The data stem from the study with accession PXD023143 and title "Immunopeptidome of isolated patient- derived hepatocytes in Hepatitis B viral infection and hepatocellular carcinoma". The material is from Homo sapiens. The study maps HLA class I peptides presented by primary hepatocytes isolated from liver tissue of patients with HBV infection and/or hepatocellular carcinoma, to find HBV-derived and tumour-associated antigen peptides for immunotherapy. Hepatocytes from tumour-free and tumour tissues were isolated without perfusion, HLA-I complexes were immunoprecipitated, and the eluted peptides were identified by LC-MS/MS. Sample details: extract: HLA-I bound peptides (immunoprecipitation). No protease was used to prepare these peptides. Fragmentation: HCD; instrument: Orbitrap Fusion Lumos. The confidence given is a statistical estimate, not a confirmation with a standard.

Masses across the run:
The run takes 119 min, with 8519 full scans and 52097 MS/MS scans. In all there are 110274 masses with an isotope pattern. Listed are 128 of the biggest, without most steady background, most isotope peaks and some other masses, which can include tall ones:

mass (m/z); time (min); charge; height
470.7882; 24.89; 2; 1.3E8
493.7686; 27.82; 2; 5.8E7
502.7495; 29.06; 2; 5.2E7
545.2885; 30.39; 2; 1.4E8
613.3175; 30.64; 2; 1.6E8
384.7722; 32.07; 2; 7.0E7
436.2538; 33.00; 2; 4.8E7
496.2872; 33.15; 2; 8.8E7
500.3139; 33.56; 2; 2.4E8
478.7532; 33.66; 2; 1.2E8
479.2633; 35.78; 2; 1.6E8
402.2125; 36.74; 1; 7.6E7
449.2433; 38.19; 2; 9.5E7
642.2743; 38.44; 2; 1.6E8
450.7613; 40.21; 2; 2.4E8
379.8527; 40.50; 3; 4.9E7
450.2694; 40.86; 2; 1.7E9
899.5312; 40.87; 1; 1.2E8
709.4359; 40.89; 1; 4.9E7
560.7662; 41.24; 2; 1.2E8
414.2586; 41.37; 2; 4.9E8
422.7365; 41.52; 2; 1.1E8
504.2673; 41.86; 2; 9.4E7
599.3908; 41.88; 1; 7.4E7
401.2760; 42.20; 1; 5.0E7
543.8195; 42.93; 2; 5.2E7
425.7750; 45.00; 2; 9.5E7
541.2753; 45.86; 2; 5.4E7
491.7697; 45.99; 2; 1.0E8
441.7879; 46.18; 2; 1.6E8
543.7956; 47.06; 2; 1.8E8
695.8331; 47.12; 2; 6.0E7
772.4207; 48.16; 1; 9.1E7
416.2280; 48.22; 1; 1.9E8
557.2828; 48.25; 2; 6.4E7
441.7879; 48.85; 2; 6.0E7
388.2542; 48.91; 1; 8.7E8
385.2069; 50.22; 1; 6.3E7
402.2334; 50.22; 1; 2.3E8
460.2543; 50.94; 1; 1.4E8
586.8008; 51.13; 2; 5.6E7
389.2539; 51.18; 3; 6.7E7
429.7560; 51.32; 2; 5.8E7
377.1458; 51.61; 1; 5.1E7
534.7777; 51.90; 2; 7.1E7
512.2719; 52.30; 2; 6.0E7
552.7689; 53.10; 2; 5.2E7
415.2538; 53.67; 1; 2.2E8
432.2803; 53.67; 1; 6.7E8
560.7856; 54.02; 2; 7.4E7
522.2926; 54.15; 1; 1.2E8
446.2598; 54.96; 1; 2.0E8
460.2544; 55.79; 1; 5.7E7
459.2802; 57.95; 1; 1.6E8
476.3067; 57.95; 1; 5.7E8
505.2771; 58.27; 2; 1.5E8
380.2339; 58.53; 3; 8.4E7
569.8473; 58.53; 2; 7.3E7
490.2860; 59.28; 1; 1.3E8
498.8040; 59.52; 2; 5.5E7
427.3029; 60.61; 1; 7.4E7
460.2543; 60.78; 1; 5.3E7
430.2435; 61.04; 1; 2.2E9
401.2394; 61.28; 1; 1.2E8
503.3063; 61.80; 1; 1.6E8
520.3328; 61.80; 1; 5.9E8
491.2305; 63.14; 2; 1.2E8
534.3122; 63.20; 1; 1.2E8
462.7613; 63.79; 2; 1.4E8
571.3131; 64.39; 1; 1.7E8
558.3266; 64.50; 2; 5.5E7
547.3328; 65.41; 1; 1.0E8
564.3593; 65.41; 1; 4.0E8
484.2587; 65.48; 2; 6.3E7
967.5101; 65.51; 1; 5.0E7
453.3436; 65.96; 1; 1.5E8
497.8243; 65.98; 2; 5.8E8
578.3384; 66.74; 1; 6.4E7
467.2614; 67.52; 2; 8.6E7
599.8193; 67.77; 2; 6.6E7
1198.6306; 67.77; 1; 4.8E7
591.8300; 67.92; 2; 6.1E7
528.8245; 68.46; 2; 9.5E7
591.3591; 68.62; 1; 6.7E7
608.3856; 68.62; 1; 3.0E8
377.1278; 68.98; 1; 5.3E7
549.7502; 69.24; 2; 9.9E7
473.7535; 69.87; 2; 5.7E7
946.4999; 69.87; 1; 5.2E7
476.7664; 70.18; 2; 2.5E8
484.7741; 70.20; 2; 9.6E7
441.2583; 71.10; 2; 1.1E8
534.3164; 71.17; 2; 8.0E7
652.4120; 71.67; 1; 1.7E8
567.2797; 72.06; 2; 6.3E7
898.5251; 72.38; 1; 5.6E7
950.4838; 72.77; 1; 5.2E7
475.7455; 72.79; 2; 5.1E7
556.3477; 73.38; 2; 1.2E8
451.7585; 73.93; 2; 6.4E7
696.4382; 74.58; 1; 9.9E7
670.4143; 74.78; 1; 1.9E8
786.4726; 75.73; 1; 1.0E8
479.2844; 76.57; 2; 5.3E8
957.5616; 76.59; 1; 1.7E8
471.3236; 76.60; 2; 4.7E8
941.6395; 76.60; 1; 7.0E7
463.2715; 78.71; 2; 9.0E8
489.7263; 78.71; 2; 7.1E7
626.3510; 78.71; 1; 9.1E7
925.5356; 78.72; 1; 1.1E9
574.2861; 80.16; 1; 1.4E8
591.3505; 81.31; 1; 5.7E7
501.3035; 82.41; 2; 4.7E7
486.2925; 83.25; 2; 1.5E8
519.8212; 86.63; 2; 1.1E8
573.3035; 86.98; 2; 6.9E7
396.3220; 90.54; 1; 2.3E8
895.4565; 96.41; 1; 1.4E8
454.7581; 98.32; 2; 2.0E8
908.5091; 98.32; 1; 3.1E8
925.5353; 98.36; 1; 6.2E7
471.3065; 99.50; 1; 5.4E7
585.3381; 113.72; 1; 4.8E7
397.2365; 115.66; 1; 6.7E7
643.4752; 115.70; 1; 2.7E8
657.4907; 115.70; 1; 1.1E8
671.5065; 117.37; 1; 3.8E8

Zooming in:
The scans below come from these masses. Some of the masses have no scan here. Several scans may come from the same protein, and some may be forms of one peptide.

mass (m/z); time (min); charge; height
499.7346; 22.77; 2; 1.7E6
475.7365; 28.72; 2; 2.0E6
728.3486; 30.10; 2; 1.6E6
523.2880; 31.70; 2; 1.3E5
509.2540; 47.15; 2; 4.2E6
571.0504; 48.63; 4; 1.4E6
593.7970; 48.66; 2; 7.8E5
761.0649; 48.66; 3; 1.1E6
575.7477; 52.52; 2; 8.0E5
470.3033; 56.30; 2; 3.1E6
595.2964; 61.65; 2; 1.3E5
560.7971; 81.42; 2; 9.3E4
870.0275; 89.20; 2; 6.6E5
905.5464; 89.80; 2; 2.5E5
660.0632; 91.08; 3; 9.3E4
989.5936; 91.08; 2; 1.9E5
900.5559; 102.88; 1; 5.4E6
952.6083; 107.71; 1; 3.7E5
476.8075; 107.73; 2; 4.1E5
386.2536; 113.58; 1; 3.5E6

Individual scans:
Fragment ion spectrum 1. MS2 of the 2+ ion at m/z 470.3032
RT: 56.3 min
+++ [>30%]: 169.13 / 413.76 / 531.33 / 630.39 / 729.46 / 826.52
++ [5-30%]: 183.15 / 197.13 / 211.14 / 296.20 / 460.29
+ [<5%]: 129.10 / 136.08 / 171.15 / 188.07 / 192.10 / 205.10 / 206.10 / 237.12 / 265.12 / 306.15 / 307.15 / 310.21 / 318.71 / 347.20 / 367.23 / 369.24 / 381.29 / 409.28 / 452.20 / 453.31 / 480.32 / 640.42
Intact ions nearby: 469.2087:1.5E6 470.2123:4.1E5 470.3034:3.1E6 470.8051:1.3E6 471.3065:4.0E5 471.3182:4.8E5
Possible identities: {"IPVVAIRTA": "very strong"}
Marked peaks:
internal PV-CO 169.13
a2 183.15
internal PV 197.13
b2 211.14
internal PVV 296.20
b3 310.21
y3 347.20
internal PVVA 367.23
a4 381.29
b4 409.28
y8^2 413.76
y4 460.29
b5 480.32
y5 531.33
y6 630.39
y7 729.46
y8 826.52

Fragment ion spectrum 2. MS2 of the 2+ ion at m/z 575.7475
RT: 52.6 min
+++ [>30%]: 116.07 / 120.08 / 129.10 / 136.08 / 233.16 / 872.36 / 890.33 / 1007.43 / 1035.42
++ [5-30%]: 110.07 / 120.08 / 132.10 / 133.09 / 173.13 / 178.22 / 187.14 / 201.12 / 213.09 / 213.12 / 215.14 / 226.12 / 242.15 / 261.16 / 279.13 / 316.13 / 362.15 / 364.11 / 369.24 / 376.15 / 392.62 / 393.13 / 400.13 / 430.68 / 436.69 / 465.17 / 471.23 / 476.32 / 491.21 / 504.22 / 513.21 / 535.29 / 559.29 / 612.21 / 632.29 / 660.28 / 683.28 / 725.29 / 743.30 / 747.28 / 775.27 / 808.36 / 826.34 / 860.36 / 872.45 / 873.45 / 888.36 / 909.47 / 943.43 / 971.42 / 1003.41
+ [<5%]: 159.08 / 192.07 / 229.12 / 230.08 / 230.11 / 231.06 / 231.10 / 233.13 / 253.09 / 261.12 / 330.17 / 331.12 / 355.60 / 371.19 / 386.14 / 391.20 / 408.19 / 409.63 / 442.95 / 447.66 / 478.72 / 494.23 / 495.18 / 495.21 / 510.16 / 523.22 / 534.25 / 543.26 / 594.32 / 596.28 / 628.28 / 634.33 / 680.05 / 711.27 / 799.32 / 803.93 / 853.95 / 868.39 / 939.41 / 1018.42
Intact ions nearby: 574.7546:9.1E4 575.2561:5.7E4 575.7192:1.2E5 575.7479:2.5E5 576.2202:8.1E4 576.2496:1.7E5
Possible identities: {"FLM(+15.99)DHPDYP": "very strong"}
Marked peaks:
Imm-H 110.07
y1 116.07
Imm-F 120.08
Imm-Y 136.08
internal PD 213.09
a2 233.16
internal DH 253.09
y2-H2O 261.12
b2 261.16
y2 279.13
y3-H2O 376.15
internal M(+15.99)DH 400.13
b3 408.19
b7^2 436.69
internal DHPD 465.17
y4 491.21
internal LM(+15.99)DH 513.21
b4 523.22
b5-CH4SO 596.28
y5 628.28
a5 632.29
b5 660.28
y6-H2O 725.29
y6 743.30
b7-CH4SO 808.36
y7-CH4SO 826.34
b7 872.36
y7 890.33
y8-CH4SO 939.41
b8-CH4SO 971.42
y8 1003.41
a8 1007.43
b8 1035.42

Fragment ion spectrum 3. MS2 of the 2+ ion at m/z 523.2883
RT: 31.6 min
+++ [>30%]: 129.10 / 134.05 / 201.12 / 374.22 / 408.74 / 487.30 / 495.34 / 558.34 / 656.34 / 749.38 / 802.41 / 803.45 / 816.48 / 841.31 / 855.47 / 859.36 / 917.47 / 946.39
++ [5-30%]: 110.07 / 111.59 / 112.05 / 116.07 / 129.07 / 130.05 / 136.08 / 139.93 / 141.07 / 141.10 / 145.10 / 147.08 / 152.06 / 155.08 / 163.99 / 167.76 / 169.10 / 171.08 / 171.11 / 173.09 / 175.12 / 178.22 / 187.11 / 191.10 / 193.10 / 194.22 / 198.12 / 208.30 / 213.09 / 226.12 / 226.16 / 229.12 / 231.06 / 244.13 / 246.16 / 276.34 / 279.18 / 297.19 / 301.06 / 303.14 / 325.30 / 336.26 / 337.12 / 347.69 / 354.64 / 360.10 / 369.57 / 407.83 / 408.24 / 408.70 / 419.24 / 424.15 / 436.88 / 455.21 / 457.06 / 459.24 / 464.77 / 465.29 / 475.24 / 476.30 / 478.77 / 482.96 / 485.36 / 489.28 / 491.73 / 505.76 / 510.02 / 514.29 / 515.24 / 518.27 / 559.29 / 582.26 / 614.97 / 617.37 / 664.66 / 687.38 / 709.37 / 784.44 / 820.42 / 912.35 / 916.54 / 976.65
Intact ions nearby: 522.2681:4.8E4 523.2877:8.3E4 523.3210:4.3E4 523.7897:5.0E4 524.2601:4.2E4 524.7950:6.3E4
Possible identities: {"KPAPDFKATA": "very strong"}
Marked peaks:
y2-H2O 173.09
y2 191.10
b2 226.16
y3-H2O 244.13
b3-H2O 279.18
b3 297.19
b8-H2O^2 419.24
y9^2 459.24
b9^2 478.77
internal PDFKA 559.29
b6 656.34
y7 749.38
b7 784.44
y8-H2O 802.41
y8 820.42
b8 855.47
y9 917.47

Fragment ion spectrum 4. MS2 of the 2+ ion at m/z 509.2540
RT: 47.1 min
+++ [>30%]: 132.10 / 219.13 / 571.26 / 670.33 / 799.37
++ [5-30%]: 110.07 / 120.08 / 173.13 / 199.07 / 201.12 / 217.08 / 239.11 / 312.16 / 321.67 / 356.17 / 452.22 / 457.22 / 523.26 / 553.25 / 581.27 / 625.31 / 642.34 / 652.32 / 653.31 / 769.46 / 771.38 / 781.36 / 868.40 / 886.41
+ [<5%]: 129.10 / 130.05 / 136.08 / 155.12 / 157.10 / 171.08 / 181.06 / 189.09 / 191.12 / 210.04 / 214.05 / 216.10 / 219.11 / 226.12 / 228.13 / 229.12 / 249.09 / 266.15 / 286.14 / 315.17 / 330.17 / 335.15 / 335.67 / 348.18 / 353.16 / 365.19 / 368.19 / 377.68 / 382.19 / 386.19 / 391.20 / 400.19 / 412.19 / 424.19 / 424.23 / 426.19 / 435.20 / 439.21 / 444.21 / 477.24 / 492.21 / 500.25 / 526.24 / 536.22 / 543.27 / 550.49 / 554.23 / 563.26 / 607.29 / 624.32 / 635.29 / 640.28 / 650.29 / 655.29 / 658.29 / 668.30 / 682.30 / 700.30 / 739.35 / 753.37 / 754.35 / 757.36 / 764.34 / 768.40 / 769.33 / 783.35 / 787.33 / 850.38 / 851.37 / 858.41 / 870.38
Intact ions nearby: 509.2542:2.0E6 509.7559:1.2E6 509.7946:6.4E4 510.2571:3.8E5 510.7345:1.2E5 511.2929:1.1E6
Possible identities: {"FAHTNVESL": "very strong"}
Marked peaks:
Imm-H 110.07
Imm-F 120.08
y1 132.10
internal ES-CO 189.09
a2 191.12
internal ES-H2O 199.07
y2-H2O 201.12
internal TN 216.10
internal ES 217.08
b2 219.11
y2 219.13
internal VE 229.12
internal HT 239.11
b5^2 286.14
internal TNV 315.17
y3-H2O 330.17
internal HTN-H2O 335.15
b6^2 335.67
y3 348.18
internal HTN 353.16
b3 356.17
y7-H2O^2 391.20
b7^2 400.19
internal AHTN 424.19
b4-H2O 439.21
internal TNVE 444.21
internal HTNV 452.22
b4 457.22
precursor-H2O^2 500.25
a5 543.27
b5-H2O 553.25
b5-NH3 554.23
b5 571.26
a6 642.34
b6-H2O 652.32
b6-NH3 653.31
b6 670.33
a7 771.38
b7-H2O 781.36
b7 799.37
a8 858.41
b8-H2O 868.40
b8 886.41

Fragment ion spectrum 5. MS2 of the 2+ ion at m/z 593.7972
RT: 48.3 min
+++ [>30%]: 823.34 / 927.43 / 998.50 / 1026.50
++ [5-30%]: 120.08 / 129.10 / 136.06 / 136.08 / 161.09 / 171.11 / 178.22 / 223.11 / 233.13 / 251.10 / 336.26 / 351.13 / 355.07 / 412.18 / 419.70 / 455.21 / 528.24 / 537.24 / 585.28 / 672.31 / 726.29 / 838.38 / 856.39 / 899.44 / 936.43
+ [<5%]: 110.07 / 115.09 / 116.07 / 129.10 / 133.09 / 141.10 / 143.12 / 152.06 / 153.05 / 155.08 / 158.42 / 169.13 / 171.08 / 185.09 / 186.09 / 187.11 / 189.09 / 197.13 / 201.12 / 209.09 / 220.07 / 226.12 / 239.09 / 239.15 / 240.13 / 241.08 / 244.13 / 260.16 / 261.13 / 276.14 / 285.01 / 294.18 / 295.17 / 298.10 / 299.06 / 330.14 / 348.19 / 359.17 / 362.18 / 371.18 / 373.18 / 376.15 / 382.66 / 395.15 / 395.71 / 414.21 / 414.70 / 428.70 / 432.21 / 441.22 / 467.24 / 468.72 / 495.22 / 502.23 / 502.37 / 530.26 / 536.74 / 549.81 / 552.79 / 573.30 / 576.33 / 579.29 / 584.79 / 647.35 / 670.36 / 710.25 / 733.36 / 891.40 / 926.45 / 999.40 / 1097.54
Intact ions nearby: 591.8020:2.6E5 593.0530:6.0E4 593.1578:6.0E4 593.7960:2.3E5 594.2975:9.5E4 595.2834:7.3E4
Possible identities: {"(-17.03)-QPYGRSPSAVAA": "very strong"}
Marked peaks:
Imm-Y 136.08
y2 161.09
b2 209.09
y3 260.16
b8-H2O^2 419.70
b8^2 428.70
b9-H2O^2 455.21
precursor-H2O^2 584.79
b5 585.28
b6 672.31
b8-H2O 838.38
b8 856.39
a9 899.44
b9 927.43
a10 998.50
b10 1026.50
b11 1097.54

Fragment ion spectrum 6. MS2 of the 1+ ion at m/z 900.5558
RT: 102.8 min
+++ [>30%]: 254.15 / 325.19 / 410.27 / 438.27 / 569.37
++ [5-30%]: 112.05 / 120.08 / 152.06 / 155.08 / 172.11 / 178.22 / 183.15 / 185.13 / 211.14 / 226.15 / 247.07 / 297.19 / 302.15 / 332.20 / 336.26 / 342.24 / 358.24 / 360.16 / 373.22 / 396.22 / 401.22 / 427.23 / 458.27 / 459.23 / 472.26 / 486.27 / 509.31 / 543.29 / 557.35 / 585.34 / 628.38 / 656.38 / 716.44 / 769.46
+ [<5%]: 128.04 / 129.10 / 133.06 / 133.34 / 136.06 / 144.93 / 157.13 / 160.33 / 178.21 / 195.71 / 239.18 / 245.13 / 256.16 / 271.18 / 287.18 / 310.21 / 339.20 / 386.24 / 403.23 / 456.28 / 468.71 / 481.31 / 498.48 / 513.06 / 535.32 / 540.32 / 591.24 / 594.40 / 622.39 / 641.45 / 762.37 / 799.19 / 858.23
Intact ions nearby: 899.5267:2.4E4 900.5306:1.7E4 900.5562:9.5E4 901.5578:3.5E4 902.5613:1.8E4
Possible identities: {"ALFPGVALL": "very strong"}
Marked peaks:
Imm-F 120.08
a2 157.13
b2 185.13
internal PGV 254.15
internal FPG 302.15
internal PGVA 325.19
b3 332.20
internal FPGV 401.22
internal PGVAL 438.27
a5 458.27
b5 486.27
a6 557.35
y6 569.37
b6 585.34
a7 628.38
b7 656.38
y7 716.44
b8 769.46

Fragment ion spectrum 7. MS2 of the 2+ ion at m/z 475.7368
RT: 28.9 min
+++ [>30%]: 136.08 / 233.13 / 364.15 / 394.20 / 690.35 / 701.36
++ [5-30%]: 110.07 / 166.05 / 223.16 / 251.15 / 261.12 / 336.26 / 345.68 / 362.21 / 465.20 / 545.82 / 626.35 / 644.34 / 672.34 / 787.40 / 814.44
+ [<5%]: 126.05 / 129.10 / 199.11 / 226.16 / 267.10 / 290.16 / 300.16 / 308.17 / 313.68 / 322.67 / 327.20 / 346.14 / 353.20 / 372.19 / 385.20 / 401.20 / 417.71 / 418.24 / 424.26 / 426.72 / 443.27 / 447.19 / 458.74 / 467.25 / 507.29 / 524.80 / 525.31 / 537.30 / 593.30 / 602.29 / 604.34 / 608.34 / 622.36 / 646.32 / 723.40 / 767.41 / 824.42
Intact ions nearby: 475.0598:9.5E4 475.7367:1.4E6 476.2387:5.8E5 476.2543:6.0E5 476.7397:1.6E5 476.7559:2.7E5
Possible identities: {"YPPKTPTM(+15.99)": "very strong"}
Marked peaks:
Imm-Y 136.08
y1 166.05
internal TP 199.11
internal PK 226.16
a2 233.13
b2 261.12
y2 267.10
y3-CH4SO 300.16
y6-CH4SO^2 313.68
internal PKT 327.20
y6^2 345.68
y3-H2O 346.14
y7-CH4SO^2 362.21
y3 364.15
y7-H2O^2 385.20
y7^2 394.20
y4-CH4SO 401.20
internal PPKT 424.26
y4-H2O 447.19
y4 465.20
internal PKTPT 525.31
y5 593.30
internal PPKTPT 622.36
y6-CH4SO 626.35
y6-H2O 672.34
y6 690.35
y7-CH4SO 723.40
b7-H2O 767.41
y7 787.40
Probably mixed in: HLGPEGRSV (2+, m/z 476.25): b2 251.15, b3 308.17, y4 418.24, y6 644.34, y7 701.36, y8 814.44

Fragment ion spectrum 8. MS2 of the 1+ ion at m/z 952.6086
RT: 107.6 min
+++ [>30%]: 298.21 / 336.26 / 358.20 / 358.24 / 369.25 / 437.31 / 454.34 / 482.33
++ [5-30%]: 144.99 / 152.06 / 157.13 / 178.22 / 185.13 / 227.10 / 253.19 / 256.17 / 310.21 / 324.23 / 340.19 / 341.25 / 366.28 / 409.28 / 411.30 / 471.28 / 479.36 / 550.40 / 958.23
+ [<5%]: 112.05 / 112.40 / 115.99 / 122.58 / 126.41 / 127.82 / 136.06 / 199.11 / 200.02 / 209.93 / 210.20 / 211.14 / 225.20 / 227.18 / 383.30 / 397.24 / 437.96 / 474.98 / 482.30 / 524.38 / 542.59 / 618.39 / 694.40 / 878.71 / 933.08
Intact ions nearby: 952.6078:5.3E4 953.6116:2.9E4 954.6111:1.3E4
Possible identities: {"ALLALLPEL": "strong"}
Marked peaks:
a2 157.13
b2 185.13
b3 298.21
internal LLP 324.23
y3-H2O 340.19
a4 341.25
y3 358.20
b4 369.25
internal LLAL 411.30
a5 454.34
y4 471.28
b5 482.33

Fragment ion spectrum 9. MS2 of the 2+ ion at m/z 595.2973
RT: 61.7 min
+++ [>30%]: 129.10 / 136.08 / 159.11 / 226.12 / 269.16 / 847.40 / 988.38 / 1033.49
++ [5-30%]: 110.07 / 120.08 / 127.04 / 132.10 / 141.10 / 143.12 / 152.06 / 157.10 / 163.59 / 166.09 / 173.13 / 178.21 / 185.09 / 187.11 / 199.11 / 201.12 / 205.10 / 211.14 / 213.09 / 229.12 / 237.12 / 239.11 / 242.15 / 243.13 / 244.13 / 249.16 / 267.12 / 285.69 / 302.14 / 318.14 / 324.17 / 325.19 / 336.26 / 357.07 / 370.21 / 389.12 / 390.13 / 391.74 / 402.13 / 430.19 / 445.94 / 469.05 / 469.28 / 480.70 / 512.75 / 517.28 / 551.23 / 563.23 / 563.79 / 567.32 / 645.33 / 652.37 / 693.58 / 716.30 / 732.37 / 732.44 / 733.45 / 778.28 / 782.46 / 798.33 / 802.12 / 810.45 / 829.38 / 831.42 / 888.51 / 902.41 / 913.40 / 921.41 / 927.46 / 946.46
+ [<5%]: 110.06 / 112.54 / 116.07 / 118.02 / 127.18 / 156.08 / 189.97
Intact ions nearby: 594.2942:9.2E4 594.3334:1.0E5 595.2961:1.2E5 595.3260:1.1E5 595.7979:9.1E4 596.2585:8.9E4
Possible identities: {"GVSVDSQFTHL": "very strong"}
Marked peaks:
Imm-H 110.07
Imm-F 120.08
a2 129.10
y1 132.10
b2 157.10
internal VS-CO 159.11
internal VS 187.11
b3-H2O 226.12
internal TH 239.11
b3 244.13
y2 269.16
internal SVD 302.14
b4-H2O 325.19
y3 370.21
internal VDSQ 430.19
y4 517.28
y5 645.33
y6 732.37
y7-H2O 829.38
y7 847.40
y8 946.46
y9 1033.49

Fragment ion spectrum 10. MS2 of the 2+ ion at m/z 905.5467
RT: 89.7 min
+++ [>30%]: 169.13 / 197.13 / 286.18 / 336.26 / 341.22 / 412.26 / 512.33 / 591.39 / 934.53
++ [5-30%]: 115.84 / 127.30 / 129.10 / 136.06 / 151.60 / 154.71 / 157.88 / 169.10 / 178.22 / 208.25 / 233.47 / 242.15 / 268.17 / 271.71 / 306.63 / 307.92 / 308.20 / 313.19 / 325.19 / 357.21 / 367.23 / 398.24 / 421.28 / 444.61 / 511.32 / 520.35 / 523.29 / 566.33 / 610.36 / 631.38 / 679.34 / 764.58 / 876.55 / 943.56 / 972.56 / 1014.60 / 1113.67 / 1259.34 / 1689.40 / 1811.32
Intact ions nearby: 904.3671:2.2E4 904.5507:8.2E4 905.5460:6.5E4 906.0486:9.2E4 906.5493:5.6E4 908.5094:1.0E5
Possible identities: {"AVAVAPTPVQPPIIVAPVA": "strong"}
Marked peaks:
b3 242.15
y3-H2O 268.17
y3 286.18
internal PPI 308.20
internal PVQ 325.19
b4 341.22
y4 357.21
internal VAPV 367.23
b5 412.26
internal PPII 421.28
internal PPIIV 520.35
internal PTPVQ 523.29
internal PPIIVA 591.39
b7 610.36
y9 876.55
b10 934.53

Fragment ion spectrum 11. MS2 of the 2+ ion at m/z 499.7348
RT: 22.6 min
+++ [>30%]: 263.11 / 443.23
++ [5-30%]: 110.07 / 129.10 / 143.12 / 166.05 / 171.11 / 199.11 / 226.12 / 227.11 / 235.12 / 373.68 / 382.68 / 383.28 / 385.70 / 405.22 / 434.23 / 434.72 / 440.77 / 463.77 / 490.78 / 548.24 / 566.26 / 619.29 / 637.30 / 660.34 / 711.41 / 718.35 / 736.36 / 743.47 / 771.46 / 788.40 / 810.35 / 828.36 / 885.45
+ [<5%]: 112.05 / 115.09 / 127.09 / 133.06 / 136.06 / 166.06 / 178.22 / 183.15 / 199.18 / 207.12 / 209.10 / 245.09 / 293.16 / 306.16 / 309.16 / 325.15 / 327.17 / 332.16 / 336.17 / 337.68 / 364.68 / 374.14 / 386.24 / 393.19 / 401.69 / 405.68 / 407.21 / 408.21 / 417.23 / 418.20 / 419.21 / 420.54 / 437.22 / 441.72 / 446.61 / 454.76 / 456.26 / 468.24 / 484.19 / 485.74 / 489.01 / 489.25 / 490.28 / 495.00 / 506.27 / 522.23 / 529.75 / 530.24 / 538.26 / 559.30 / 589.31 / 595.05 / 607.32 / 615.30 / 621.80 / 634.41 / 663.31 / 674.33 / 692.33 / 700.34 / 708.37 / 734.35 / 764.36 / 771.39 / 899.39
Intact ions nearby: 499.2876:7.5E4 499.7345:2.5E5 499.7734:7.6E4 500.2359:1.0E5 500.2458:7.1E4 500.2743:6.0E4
Possible identities: {"VAPHTTEPM(+15.99)": "very strong"}
Marked peaks:
Imm-H 110.07
a2 143.12
y1 166.05
b2 171.11
y2-CH4SO 199.11
y2-H2O 245.09
y2 263.11
internal APH 306.16
internal PHT 336.17
y3-H2O 374.14
b4 405.22
y7-H2O^2 405.68
internal APHT 407.21
internal PHTT 437.22
b5 506.27
internal PHTTE 566.26
b6-H2O 589.31
b6 607.32
internal PHTTEP 663.31
a7 708.37
b7-H2O 718.35
b7 736.36
y7-CH4SO 764.36
y7-H2O 810.35
y7 828.36
y8 899.39

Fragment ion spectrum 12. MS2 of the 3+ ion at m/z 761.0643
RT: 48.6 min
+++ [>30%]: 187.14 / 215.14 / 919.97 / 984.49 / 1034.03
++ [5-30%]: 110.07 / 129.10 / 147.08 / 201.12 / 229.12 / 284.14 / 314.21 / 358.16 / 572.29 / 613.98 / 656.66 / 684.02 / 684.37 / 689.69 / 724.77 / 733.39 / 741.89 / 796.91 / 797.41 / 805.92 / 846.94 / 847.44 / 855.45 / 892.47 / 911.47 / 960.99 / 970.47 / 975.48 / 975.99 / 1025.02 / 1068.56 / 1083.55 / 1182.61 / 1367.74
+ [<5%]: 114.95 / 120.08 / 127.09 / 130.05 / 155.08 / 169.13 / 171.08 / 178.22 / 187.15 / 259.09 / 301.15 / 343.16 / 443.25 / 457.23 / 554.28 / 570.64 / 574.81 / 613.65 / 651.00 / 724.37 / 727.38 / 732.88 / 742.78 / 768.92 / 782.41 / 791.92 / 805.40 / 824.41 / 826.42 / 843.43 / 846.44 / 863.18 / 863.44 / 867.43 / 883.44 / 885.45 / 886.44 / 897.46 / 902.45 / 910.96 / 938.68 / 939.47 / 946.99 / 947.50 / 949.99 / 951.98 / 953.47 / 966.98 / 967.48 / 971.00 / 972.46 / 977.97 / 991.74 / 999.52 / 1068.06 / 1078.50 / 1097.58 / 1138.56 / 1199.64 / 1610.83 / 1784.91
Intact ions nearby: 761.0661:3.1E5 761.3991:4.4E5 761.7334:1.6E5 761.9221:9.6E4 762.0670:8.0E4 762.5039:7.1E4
Possible identities: {"TIVEEVQDGKVISSREQVHQ": "very strong"}
Marked peaks:
Imm-H 110.07
y1-NH3 130.05
y1 147.08
a2 187.14
internal IS 201.12
b2 215.14
internal VE 229.12
internal EE 259.09
y2 284.14
internal DGK 301.15
b3 314.21
internal VQD 343.16
internal VEE 358.16
b4 443.25
internal VEEV 457.23
b5-H2O 554.28
b5 572.29
y17^3 656.66
y12^2 684.37
y18^3 689.69
y19^3 727.38
y13-H2O^2 732.88
y13^2 741.89
y14-H2O^2 796.91
y14-NH3^2 797.41
y14^2 805.92
y15-H2O^2 846.44
y15-NH3^2 846.94
y15-NH3^2+i 847.44
y15^2 855.45
y7 883.44
y16-H2O^2 910.96
y16-NH3^2 911.47
y16^2 919.97
b17^2 949.99
b9-H2O 953.47
y8 970.47
y17-H2O^2 975.48
y17-NH3^2 975.99
y17^2 984.49
b18^2 999.52
y18-H2O^2 1025.02
y18^2 1034.03
b19^2 1068.06
b19^2+i 1068.56
y9 1083.55
y10 1182.61
y12 1367.74
y14 1610.83

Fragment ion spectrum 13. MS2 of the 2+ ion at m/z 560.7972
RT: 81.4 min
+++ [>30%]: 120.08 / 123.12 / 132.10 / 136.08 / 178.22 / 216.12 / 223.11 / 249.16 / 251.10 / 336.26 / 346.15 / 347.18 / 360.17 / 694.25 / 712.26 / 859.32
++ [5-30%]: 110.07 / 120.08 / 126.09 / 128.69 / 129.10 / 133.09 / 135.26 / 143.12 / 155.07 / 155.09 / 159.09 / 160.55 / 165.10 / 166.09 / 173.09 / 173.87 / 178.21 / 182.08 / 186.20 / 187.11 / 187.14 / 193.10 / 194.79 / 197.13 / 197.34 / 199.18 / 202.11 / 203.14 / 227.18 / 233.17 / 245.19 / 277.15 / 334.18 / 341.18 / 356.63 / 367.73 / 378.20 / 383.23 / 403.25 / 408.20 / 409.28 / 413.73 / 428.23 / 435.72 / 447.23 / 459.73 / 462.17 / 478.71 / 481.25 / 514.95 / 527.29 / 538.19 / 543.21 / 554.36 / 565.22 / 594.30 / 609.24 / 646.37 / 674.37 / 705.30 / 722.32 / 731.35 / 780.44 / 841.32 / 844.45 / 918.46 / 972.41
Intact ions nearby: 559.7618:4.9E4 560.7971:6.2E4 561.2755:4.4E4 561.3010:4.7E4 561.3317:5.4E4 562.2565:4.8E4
Possible identities: {"YLLHFPM(+15.99)AL": "very strong"}
Marked peaks:
Imm-H 110.07
Imm-F 120.08
y1 132.10
Imm-Y 136.08
y2 203.14
a2 249.16
b2 277.15
y4-CH4SO 383.23
y4 447.23
b7^2 459.73
b4 527.29
y5 594.30
a5 646.37
b5 674.37
y6 731.35
y7-CH4SO 780.44
y7 844.45
b7 918.46

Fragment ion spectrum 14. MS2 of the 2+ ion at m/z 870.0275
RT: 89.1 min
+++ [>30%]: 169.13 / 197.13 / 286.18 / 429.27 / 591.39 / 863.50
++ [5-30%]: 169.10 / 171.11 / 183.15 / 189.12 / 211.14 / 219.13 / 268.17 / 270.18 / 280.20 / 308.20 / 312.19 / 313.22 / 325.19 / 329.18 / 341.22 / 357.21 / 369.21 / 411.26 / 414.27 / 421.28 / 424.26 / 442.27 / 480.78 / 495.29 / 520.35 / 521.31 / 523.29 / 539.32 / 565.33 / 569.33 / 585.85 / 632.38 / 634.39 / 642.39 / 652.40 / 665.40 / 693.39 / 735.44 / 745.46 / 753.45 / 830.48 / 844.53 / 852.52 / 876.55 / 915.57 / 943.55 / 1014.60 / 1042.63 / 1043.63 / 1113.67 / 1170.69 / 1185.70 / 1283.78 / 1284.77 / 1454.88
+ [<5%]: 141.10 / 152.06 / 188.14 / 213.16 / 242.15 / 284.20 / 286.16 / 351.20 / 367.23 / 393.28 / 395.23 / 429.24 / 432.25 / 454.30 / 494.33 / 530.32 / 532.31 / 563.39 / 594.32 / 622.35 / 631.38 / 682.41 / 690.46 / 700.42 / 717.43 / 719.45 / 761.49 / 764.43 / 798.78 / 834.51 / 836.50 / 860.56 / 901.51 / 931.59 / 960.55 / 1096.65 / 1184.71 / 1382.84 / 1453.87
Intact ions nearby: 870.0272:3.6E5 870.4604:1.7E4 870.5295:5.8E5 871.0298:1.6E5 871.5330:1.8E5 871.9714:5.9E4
Against scan 10, the neutral mass is about 71.04 Da lighter. Shared peaks include that scan's y3, y4 and y9. Moved by the same mass: scan 10's b3 to 171.11 (b2 here), b4 to 270.18 (b3 here), b5 to 341.22 (b4 here), b7 to 539.32 (b6 here), b10 to 863.50 (b9 here).
Possible identities: {"VAVAPTPVQPPIIVAPVA": "strong"}
Marked peaks:
b2 171.11
y2 189.12
internal AVA 242.15
y3-H2O 268.17
b3 270.18
internal IVA 284.20
y3 286.18
internal PPI 308.20
a4 313.22
internal PVQ 325.19
b4 341.22
y4 357.21
internal VAPV 367.23
internal VAPT 369.21
internal PTPV 395.23
internal PPII 421.28
internal PIIVA 494.33
internal PPIIV 520.35
b6-H2O 521.31
internal PTPVQ 523.29
b6 539.32
internal PPIIVA 591.39
internal PVQPPI 632.38
b8-H2O 717.43
b8 735.44
b9 863.50
y9 876.55
b10 960.55
b12 1170.69
b13 1283.78
b13+i 1284.77
b14 1382.84
b15 1453.87
b15+i 1454.88

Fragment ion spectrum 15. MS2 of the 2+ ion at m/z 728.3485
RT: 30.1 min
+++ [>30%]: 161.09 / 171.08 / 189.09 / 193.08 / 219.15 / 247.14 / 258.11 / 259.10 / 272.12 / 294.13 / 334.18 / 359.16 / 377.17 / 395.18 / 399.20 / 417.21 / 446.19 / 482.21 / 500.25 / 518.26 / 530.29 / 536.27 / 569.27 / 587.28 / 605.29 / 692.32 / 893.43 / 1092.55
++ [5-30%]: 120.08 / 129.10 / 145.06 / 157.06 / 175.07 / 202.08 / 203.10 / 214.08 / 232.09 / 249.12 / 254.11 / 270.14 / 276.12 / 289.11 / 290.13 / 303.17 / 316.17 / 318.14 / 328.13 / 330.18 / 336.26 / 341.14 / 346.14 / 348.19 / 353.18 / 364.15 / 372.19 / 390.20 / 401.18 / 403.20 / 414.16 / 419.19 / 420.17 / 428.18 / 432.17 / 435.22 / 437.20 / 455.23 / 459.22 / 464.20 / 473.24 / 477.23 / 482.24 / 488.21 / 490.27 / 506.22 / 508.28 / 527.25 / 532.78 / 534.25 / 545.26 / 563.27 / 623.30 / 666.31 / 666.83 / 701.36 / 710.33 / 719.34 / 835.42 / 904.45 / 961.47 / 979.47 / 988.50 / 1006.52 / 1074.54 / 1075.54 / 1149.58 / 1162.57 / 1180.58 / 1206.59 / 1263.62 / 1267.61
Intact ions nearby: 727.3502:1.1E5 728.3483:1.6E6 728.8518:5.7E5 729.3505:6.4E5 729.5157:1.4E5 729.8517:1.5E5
Possible identities: {"TSSSSIKGSSGLGGGSS": "very strong"}
Marked peaks:
a2 161.09
b2-H2O 171.08
y2-H2O 175.07
b2 189.09
y2 193.08
internal GGS 202.08
y3-H2O 232.09
b3-H2O 258.11
internal GGGS 259.10
b3 276.12
y4-H2O 289.11
y5-H2O 346.14
y5 364.15
b5-H2O 432.17
y6-H2O 459.22
y6 477.23
y7 534.25
b6-H2O 545.26
b6 563.27
b15-H2O^2 623.30
b16-H2O^2 666.83
precursor-H2O^2 719.34
b9 835.42
y11 893.43
b11 979.47
y12-H2O 988.50
y12 1006.52
b12-H2O 1074.54
b12 1092.55
b13 1149.58
y14-H2O 1162.57
y14 1180.58
b14 1206.59
b15 1263.62
y15 1267.61

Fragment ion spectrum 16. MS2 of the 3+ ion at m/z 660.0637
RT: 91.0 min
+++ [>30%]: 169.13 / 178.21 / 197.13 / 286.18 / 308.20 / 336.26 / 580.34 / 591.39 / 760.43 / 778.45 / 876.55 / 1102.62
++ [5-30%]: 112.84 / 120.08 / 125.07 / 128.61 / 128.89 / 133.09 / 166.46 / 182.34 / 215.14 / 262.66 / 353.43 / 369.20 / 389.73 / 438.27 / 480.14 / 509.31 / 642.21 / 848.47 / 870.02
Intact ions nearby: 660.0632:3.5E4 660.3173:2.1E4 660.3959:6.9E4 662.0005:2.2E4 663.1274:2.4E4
Relative to scan 10, this peptide measures about 168.09 Da heavier. Shared peaks include scan 10's y3 and y9. Shifted by that mass: that scan's b4 to 509.31 (b6 here), b5 to 580.34 (b7 here), b7 to 778.45 (b9 here), b10 to 1102.62 (b12 here).
Possible identities: {"APAVAVAPTPVQPPIIVAPVA": "strong"}
Marked peaks:
y3 286.18
internal PPI 308.20
internal PAVAV 438.27
b6 509.31
b7 580.34
internal PPIIVA 591.39
b9-H2O 760.43
b9 778.45
y9 876.55
b12 1102.62

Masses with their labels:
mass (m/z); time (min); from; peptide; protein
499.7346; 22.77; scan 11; VAPHTTEPM(+15.99); RELA
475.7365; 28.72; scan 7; YPPKTPTM(+15.99); SIGLEC1
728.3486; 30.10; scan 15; TSSSSIKGSSGLGGGSS; KRT17 (or a close relative), a contaminant
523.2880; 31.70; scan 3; KPAPDFKATA; PRDX2
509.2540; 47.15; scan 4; FAHTNVESL; PDIA3
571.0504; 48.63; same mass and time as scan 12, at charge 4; TIVEEVQDGKVISSREQVHQ; KRT17 (or a close relative), a contaminant
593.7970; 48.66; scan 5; (-17.03)-QPYGRSPSAVAA; ARID1A
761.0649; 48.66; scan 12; TIVEEVQDGKVISSREQVHQ; KRT17 (or a close relative), a contaminant
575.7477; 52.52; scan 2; FLM(+15.99)DHPDYP; AKR1C4
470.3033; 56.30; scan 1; IPVVAIRTA; PDIA3
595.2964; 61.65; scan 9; GVSVDSQFTHL; PRDX2
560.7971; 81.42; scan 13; YLLHFPM(+15.99)AL; AKR1C4
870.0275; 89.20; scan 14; VAVAPTPVQPPIIVAPVA; RRBP1
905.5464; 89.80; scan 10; AVAVAPTPVQPPIIVAPVA; RRBP1
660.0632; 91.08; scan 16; APAVAVAPTPVQPPIIVAPVA; RRBP1
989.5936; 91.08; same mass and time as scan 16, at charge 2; APAVAVAPTPVQPPIIVAPVA; RRBP1
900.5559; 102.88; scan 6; ALFPGVALL; PDIA3
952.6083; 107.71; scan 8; ALLALLPEL; RRBP1
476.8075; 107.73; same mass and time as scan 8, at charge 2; ALLALLPEL; RRBP1
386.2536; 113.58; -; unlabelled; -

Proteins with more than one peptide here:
- Scans 1, 4 and 6: 3 peptides of Protein disulfide-isomerase A3 (PDIA3, P30101). These scans cover residues 7-15, 184-192 and 323-331 of its 505 residues.
- Scans 2 and 13: 2 peptides of Aldo-keto reductase family 1 member C4 (AKR1C4, P17516). These scans cover residues 114-122 and 310-318 of its 323 residues.
- Scans 3 and 9: 2 peptides of Peroxiredoxin-2 (PRDX2, P32119). These scans cover residues 10-19 and 74-84 of its 198 residues.
- Scans 8, 10, 14 and 16: 4 peptides of Ribosome-binding protein 1 (RRBP1, Q9P2E9). These scans cover residues 102-122 and 1066-1074 of its 1410 residues.
- Scans 12 and 15: 2 peptides of Keratin, type I cytoskeletal 17 (KRT17, Q04695), a common contaminant. These scans cover residues 9-25 and 410-429 of its 432 residues.